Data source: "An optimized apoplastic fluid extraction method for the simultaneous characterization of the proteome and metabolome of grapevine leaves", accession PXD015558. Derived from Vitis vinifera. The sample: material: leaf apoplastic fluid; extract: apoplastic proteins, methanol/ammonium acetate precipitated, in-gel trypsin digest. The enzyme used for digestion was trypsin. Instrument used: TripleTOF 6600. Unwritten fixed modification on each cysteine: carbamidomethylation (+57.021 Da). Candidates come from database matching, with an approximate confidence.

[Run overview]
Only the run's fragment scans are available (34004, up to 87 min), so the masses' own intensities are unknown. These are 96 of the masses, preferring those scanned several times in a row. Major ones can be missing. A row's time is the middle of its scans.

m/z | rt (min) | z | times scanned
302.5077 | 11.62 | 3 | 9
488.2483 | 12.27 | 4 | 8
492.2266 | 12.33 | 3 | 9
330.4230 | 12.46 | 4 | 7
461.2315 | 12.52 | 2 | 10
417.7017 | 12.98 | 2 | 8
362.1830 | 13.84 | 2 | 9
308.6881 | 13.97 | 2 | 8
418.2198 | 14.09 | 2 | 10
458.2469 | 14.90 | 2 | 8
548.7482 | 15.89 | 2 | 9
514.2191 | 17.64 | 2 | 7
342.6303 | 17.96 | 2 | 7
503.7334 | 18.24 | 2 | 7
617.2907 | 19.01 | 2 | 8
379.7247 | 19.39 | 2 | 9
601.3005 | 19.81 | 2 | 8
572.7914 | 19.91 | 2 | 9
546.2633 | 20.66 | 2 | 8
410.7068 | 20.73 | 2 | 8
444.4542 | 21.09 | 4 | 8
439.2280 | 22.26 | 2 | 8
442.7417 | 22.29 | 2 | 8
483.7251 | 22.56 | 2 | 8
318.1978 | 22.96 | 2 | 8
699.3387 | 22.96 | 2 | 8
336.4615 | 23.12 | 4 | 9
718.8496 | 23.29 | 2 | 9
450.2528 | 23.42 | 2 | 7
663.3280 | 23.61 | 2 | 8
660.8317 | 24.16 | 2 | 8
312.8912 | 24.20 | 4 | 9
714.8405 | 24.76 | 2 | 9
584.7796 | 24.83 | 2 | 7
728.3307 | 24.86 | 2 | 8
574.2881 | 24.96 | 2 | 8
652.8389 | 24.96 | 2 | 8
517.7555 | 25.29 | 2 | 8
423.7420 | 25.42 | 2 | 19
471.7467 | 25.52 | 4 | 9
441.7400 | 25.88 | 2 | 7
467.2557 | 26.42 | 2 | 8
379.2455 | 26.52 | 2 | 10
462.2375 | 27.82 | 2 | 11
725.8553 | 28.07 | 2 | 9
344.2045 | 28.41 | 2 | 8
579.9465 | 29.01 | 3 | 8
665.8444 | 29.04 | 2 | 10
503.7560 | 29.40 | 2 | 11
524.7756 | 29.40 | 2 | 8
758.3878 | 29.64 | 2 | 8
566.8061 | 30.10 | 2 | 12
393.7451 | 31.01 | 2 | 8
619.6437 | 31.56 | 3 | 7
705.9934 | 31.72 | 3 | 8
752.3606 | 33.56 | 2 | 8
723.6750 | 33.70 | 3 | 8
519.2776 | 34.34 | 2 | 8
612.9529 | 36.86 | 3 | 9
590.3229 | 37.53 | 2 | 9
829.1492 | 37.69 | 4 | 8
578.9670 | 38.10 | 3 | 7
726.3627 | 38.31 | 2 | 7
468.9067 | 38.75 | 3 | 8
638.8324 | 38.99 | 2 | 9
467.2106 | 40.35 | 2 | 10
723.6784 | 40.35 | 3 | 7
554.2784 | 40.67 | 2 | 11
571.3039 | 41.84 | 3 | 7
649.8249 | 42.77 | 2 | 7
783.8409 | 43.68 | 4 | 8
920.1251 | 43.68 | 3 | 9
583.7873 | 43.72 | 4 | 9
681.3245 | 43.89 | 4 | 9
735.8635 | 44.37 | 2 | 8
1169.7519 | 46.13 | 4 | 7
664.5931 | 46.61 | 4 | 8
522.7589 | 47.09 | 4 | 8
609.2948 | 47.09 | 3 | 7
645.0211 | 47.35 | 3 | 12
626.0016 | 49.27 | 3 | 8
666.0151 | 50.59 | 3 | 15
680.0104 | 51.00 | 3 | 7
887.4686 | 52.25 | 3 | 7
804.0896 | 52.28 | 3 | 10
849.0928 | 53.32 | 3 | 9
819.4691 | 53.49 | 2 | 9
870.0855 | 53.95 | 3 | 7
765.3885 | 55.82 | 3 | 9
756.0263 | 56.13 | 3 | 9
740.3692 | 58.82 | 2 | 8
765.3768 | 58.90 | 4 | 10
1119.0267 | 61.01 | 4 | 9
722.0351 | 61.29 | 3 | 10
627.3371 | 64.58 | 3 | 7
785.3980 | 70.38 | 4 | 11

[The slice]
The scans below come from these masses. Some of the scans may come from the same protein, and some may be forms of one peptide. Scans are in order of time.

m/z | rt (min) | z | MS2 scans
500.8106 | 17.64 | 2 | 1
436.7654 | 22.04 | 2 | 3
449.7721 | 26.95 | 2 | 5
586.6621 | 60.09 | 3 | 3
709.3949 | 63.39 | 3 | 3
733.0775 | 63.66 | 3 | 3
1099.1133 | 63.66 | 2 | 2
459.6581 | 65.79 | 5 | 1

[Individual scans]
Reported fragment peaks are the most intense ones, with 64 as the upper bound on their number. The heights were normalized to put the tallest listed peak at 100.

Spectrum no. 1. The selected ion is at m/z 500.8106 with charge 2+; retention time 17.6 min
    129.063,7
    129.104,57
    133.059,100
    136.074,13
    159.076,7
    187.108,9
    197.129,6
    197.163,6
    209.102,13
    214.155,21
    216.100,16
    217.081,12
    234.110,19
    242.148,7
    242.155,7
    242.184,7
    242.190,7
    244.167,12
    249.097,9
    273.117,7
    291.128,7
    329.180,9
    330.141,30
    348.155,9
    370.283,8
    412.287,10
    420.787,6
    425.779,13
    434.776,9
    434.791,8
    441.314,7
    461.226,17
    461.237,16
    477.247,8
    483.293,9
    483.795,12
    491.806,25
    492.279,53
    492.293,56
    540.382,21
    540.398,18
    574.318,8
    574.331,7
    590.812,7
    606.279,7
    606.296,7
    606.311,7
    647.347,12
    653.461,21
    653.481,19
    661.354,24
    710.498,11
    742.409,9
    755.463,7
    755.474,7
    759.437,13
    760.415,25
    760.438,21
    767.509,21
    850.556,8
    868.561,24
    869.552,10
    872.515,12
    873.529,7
Putative peptide: KLKAVLGGTN - 99%
Ion assignments:
133.059 y1
492.293 precursor-NH3(2+)
330.141 y4-H2O
491.806 precursor-H2O(2+)
868.561 b9
653.461 b6
767.509 b8
540.382 b5
234.110 y2
216.100 y2-H2O
461.237 y5
759.437 y8
425.779 b9-H2O(2+)
217.081 y2-NH3
872.515 y9
710.498 b7
869.552 b9+i
412.287 int LKAV
329.180 int LGGT
348.155 y4
742.409 y8-NH3
370.283 b3
434.791 b9(2+)
850.556 b9-H2O
291.128 y3
159.076 int GT
242.184 b2
273.117 y3-H2O
441.314 b4
873.529 y9+i

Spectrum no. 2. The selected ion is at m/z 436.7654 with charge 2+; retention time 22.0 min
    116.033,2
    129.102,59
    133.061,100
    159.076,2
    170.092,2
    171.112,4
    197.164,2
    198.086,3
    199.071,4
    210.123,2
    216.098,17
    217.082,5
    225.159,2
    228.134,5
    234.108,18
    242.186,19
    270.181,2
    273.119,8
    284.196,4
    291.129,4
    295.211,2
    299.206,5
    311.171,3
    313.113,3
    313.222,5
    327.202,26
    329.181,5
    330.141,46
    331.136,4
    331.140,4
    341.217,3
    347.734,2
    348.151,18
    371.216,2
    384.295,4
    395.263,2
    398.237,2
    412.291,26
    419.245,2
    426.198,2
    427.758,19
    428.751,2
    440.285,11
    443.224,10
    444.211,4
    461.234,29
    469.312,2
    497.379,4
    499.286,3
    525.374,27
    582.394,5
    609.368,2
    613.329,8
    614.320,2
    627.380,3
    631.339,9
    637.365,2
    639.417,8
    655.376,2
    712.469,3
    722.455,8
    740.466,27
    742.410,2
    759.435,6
Relative to scan 1, the neutral mass is about 128.09 Da lighter. The peaks in common include scan 1's y1, y2, y3, y4, y5 and y8. Moved by the same mass: scan 1's b3 to 242.186 (b2 here), b4 to 313.222 (b3 here), b5 to 412.291 (b4 here), b6 to 525.374 (b5 here), b7 to 582.394 (b6 here).
Putative peptide: LKAVLGGTN - 99%
Ion assignments:
133.061 y1
330.141 y4-H2O
461.234 y5
525.374 b5
740.466 b8
327.202 int VLGG
412.291 b4
427.758 precursor-H2O(2+)
242.186 b2
234.108 y2
348.151 y4
216.098 y2-H2O
443.224 y5-H2O
631.339 y7
613.329 y7-H2O
273.119 y3-H2O
639.417 b7
722.455 b8-H2O
759.435 y8
313.222 b3
329.181 int LGGT
228.134 int LGG
299.206 int KAV
582.394 b6
217.082 y2-NH3
291.129 y3
444.211 y5-NH3
171.112 int AV
331.140 y4-H2O+i
384.295 a4
497.379 a5
284.196 int AVL
341.217 int AVLG
712.469 a8
159.076 int GT
742.410 y8-NH3
270.181 int VLG
295.211 b3-H2O
116.033 y1-NH3
395.263 b4-NH3
371.216 y8-H2O(2+)
225.159 b2-NH3

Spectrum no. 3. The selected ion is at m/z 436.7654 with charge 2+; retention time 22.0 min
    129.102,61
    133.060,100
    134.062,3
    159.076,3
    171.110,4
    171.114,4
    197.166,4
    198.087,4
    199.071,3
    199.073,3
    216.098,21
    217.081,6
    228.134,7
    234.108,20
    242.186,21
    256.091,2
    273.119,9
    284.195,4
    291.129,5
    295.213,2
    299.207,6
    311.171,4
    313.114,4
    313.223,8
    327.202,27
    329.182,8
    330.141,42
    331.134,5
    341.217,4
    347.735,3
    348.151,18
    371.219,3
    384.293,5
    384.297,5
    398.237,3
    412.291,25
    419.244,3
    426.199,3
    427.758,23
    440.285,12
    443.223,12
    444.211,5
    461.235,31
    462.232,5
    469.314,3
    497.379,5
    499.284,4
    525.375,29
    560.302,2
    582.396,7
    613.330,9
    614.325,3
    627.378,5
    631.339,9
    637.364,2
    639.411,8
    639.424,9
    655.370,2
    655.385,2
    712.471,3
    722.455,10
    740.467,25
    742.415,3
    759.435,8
Same precursor as scan 2 and at about the same time. Recurring here: scan 2's b8, y1, y2, y3, y4, y5, y7 and y8.
Putative peptide: LKAVLGGTN - 99%
Ion assignments:
133.060 y1
330.141 y4-H2O
461.235 y5
525.375 b5
327.202 int VLGG
740.467 b8
412.291 b4
427.758 precursor-H2O(2+)
216.098 y2-H2O
242.186 b2
234.108 y2
348.151 y4
443.223 y5-H2O
722.455 b8-H2O
273.119 y3-H2O
631.339 y7
613.330 y7-H2O
639.424 b7
313.223 b3
759.435 y8
329.182 int LGGT
582.396 b6
228.134 int LGG
299.207 int KAV
217.081 y2-NH3
444.211 y5-NH3
497.379 a5
462.232 y5+i
384.297 a4
291.129 y3
341.217 int AVLG
171.114 int AV
284.195 int AVL
134.062 y1+i
371.219 y8-H2O(2+)
614.325 y7-H2O+i
742.415 y8-NH3
712.471 a8
159.076 int GT
295.213 b3-H2O
560.302 y6

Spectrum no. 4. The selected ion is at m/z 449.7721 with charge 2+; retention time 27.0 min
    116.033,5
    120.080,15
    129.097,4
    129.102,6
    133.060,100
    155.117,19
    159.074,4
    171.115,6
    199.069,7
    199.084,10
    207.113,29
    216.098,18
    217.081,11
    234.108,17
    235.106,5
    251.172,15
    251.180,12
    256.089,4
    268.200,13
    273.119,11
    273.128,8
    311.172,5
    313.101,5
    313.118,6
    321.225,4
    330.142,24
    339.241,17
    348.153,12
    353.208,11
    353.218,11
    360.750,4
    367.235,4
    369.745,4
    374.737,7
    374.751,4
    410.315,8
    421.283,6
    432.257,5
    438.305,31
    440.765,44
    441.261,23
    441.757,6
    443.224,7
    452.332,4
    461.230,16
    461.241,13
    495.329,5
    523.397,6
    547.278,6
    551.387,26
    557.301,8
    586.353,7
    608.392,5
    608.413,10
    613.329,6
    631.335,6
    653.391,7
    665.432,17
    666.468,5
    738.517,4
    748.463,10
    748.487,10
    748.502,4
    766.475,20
Compared with scan 2, the neutral mass is about 26.01 Da heavier. The peaks in common include scan 2's y1, y2, y4, y5 and y7. Moved by the same mass: that scan's b2 to 268.200, b3 to 339.241, b4 to 438.305, b5 to 551.387, b6 to 608.413.
Putative peptide: [+26.0157]-LKAVLGGTN - 85%
Ion assignments:
133.060 y1
440.765 precursor-H2O(2+)
438.305 b4
551.387 b5
330.142 y4-H2O
441.261 precursor-NH3(2+)
766.475 b8
216.098 y2-H2O
234.108 y2
665.432 b7
339.241 b3
461.230 y5
251.172 b2-NH3
268.200 b2
348.153 y4
273.119 y3-H2O
217.081 y2-NH3
608.413 b6
748.463 b8-H2O
410.315 a4
374.737 b8-H2O(2+)
443.224 y5-H2O
421.283 b4-NH3
171.115 int AV
613.329 y7-H2O
441.757 precursor-NH3(2+)+i
631.335 y7
523.397 a5
116.033 y1-NH3
321.225 b3-H2O
159.074 int GT

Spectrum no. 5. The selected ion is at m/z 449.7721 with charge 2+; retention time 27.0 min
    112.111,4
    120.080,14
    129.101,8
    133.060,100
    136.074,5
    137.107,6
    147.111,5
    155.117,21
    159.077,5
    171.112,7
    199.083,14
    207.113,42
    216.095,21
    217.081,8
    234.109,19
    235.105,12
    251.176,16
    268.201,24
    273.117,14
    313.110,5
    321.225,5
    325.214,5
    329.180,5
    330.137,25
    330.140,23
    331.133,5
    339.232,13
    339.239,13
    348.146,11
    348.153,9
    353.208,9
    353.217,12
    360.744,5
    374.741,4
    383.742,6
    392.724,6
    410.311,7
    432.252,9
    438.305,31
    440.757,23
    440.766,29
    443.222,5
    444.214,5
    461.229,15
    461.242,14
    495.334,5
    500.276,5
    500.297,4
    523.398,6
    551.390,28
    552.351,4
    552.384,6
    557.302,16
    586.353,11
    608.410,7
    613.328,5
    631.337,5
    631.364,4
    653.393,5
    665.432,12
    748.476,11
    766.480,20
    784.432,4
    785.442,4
Same precursor as scan 4 and at about the same time. Recurring here: that scan's b6, b7, b8, y1, y2, y4, y5 and y7.
Putative peptide: [+26.0157]-LKAVLGGTN - 80%
Ion assignments:
133.060 y1
438.305 b4
440.766 precursor-H2O(2+)
551.390 b5
268.201 b2
330.140 y4-H2O
216.095 y2-H2O
766.480 b8
234.109 y2
251.176 b2-NH3
461.229 y5
273.117 y3-H2O
339.239 b3
665.432 b7
748.476 b8-H2O
348.153 y4
217.081 y2-NH3
171.112 int AV
410.311 a4
608.410 b6
523.398 a5
383.742 b8(2+)
552.384 b5+i
613.328 y7-H2O
159.077 int GT
443.222 y5-H2O
321.225 b3-H2O
631.337 y7
444.214 y5-NH3
329.180 int LGGT
112.111 a1
374.741 b8-H2O(2+)

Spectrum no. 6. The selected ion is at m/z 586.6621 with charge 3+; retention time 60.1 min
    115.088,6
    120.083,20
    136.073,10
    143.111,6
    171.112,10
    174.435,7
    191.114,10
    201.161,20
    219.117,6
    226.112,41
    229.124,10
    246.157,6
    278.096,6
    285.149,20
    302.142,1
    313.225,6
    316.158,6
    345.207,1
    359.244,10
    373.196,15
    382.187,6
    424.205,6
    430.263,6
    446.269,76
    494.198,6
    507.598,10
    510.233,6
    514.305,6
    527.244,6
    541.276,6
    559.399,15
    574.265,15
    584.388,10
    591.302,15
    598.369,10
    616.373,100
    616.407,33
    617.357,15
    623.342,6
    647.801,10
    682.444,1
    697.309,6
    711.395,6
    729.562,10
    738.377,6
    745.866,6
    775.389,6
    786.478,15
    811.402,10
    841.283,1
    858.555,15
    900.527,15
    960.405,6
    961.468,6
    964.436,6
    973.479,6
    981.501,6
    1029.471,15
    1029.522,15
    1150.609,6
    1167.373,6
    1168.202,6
Putative peptide: FAPQFPGLNGLGLSIAR - 50%; alternatively FAPQFPGLNGLGLSLAR - 50%
Leucine and isoleucine cannot be told apart here.
Ion assignments for the first candidate:
616.373 y6
446.269 y4
120.083 imm F
574.265 b5-NH3
591.302 b5
786.478 y8
900.527 y9
1029.522 b10
171.112 int GL
191.114 a2
229.124 y2-NH3
359.244 y3
598.369 y6-H2O
219.117 b2
246.157 y2
316.158 b3

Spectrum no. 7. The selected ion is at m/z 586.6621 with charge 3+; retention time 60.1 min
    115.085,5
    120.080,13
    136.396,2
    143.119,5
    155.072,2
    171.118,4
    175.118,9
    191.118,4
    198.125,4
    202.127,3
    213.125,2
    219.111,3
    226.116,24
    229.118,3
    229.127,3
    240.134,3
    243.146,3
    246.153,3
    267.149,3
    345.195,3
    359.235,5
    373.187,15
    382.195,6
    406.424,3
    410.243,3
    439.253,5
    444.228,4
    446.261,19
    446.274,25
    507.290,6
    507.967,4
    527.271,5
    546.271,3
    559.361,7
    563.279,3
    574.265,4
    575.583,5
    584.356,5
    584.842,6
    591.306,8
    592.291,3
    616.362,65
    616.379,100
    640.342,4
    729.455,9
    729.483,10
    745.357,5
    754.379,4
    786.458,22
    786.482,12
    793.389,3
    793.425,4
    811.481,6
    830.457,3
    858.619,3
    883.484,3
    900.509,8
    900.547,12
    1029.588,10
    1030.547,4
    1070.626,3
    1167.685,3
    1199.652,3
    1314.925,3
Putative peptide: FAPQFPGLNGLGLSIAR - 50%; alternatively FAPQFPGLNGLGLSLAR - 50%
Leucine and isoleucine cannot be told apart here.
Ion assignments for the first candidate:
616.379 y6
446.274 y4
226.116 int PQ
373.187 int PQF
120.080 imm F
786.482 y8
175.118 y1
729.455 y7
900.509 y9
591.306 b5
559.361 y5
507.290 y10(2+)
359.235 y3
584.356 y12(2+)
745.357 b7
191.118 a2
198.125 int PQ-CO
444.228 b4
574.265 b5-NH3
640.342 int PQFPGL
246.153 y2
219.111 b2
229.127 y2-NH3
883.484 y9-NH3
1070.626 y11
1167.685 y12
1199.652 b12

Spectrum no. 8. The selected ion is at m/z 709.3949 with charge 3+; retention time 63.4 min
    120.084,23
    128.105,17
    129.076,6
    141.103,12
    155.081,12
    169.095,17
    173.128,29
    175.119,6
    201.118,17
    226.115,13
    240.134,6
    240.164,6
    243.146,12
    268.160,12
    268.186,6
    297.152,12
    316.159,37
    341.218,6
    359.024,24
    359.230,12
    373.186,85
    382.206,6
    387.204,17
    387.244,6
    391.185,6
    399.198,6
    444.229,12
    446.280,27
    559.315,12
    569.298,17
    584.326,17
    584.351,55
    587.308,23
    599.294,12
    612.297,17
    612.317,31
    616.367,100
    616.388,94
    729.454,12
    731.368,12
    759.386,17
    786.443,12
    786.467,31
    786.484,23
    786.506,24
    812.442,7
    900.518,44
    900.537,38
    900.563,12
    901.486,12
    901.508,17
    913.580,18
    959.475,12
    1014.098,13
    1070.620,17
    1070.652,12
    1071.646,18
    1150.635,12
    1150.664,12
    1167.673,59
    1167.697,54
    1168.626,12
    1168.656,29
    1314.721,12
Putative peptide: VTPAFAPQFPGLNGLGLSIAR - 50%; alternatively VTPAFAPQFPGLNGLGLSLAR - 50%
Leucine and isoleucine cannot be told apart here.
Ion assignments for the first candidate:
616.388 y6
373.186 int PQF
1167.673 y12
584.351 y12(2+)
900.518 y9
316.159 int PAF
612.317 int PAFAPQ
173.128 a2
446.280 y4
120.084 imm F
587.308 b6
786.484 y8
201.118 b2
387.204 int PAFA
569.298 b6-H2O
1070.620 y11
268.160 int PGL
297.152 int APQ
359.230 y3
559.315 a6
729.454 y7
959.475 b9
1150.664 y12-NH3
1314.721 y13
812.442 b8
175.119 y1
341.218 int GLGL
382.206 int PGLN

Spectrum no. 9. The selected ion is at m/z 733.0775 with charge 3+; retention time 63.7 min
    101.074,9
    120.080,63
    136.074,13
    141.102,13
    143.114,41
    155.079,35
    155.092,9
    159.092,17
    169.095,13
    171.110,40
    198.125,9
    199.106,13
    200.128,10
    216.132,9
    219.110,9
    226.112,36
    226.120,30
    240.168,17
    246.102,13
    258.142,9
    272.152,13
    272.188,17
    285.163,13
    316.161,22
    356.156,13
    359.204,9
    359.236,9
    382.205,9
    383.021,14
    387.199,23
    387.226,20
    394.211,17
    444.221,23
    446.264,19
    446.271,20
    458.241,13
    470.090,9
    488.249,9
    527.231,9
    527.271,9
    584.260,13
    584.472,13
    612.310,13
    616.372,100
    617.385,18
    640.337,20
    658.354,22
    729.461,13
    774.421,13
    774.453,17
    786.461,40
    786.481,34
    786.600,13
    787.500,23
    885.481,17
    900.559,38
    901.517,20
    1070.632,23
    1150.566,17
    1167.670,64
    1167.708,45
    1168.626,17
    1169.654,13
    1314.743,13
Putative peptide: AVTPAFAPQFPGLNGLGLSIAR - 50%; alternatively AVTPAFAPQFPGLNGLGLSLAR - 50%
Leucine and isoleucine cannot be told apart here.
Ion assignments for the first candidate:
616.372 y6
1167.670 y12
120.080 imm F
143.114 a2
171.110 b2
786.481 y8
387.199 int PAFA
444.221 int FAPQ
1070.632 y11
316.161 int PAF
658.354 b7
446.271 y4
640.337 b7-H2O
617.385 y6+i
272.152 b3
612.310 int PAFAPQ
729.461 y7
1314.743 y13
258.142 int GLS
359.236 y3
382.205 int PGLN

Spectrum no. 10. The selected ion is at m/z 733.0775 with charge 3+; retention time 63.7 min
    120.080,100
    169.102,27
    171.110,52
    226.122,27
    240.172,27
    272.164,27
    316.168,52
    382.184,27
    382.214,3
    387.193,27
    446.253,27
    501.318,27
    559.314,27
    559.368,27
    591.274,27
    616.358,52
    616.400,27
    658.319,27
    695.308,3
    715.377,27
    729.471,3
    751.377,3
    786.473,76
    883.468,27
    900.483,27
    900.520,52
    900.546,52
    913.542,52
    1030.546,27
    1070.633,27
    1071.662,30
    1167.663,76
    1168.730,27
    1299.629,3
Putative peptide: AVTPAFAPQFPGLNGLGLSIAR - 45%; alternatively AVTPAFAPQFPGLNGLGLSLAR - 45%
Leucine and isoleucine cannot be told apart here.
Ion assignments for the first candidate:
120.080 imm F
786.473 y8
1167.663 y12
171.110 b2
316.168 int PAF
616.358 y6
900.520 y9
226.122 int PQ
272.164 b3
559.368 y5
883.468 b9
1030.546 b10
1070.633 y11
382.214 int PGLN
729.471 y7

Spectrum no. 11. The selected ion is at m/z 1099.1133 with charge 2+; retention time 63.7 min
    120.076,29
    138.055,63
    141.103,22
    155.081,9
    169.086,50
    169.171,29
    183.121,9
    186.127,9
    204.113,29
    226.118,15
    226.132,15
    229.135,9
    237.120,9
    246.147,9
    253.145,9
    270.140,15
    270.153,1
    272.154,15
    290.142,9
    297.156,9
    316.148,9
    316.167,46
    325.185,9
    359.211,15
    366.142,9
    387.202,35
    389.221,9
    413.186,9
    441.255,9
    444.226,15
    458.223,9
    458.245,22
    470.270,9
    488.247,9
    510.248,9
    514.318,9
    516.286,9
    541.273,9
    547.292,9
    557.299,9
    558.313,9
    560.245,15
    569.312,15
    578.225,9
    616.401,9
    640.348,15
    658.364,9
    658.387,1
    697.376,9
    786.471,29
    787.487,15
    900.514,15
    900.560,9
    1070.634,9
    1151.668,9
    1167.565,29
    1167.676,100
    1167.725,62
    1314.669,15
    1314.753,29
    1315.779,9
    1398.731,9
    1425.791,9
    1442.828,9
Putative peptide: AVTPAFAPQFPGLNGLGLSIAR - 45%; alternatively AVTPAFAPQFPGLNGLGLSLAR - 45%
Leucine and isoleucine cannot be told apart here.
Ion assignments for the first candidate:
1167.676 y12
316.167 int PAF
387.202 int PAFA
786.471 y8
1167.565 b12-NH3
1314.753 y13
270.140 int TPA
272.154 b3
444.226 int FAPQ
569.312 b6-H2O
640.348 b7-H2O
787.487 y8+i
900.514 y9
229.135 y2-NH3
246.147 y2
297.156 int APQ
616.401 y6
658.364 b7
1070.634 y11
1425.791 y14-NH3
1442.828 y14

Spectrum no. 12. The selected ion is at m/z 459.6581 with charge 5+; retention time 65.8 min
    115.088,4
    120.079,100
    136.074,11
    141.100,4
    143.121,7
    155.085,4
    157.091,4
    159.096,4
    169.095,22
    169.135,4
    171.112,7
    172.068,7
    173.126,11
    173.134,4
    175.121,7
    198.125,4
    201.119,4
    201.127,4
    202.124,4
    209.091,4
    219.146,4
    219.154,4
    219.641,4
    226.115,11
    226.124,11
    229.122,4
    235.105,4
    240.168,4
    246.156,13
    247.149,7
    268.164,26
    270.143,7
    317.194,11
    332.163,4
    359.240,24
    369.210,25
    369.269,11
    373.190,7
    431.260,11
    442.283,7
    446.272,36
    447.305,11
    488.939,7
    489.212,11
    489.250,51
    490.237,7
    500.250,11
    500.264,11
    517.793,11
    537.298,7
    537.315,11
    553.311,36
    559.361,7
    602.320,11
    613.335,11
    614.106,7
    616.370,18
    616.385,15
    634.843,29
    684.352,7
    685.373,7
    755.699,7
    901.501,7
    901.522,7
Putative peptide: [+26.0157]-AAVTPAFAPQFPGLNGLGLSIAR - 45%; alternatively [+26.0157]-AAVTPAFAPQFPGLNGLGLSLAR - 45%
Leucine and isoleucine cannot be told apart here.
Ion assignments for the first candidate:
120.079 imm F
446.272 y4
268.164 b3
369.210 b4
359.240 y3
169.095 b2
616.385 y6
246.156 y2
173.126 int VT-CO
226.115 int PQ
143.121 int AV-CO
171.112 int AV
172.068 int NG
175.121 y1
270.143 int TPA
373.190 int PQF
537.298 b6
559.361 y5
684.352 b7
141.100 a2
155.085 int PG
198.125 int PQ-CO
201.119 int VT
229.122 y2-NH3
240.168 a3

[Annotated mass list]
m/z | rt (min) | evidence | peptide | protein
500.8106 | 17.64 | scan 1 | KLKAVLGGTN | Germin-like protein (A0ABY9CT89)
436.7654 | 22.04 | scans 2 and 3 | LKAVLGGTN | Germin-like protein (A0ABY9CT89)
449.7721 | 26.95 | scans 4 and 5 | [+26.0157]-LKAVLGGTN | Germin-like protein (A0ABY9CT89)
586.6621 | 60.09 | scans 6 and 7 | FAPQFPGLNGLGLSIAR (I or L uncertain) | Germin-like protein (A0ABY9CT89)
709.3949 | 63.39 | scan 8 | VTPAFAPQFPGLNGLGLSIAR (I or L uncertain) | Germin-like protein (A0ABY9CT89)
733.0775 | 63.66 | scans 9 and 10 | AVTPAFAPQFPGLNGLGLSIAR (I or L uncertain) | Germin-like protein (A0ABY9CT89)
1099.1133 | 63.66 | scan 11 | AVTPAFAPQFPGLNGLGLSIAR (I or L uncertain) | Germin-like protein (A0ABY9CT89)
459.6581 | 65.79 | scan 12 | [+26.0157]-AAVTPAFAPQFPGLNGLGLSIAR (I or L uncertain) | Germin-like protein (A0ABY9CT89)

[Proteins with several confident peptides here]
- Scans 1, 2, 3, 4, 6, 7, 8, 9, 10, 11 and 12: 6 peptides of Germin-like protein (VitviT2T_016286, A0ABY9CT89). These scans cover residues 116-138 and 249-258 of its 258 residues. Scan 5 may belong here too.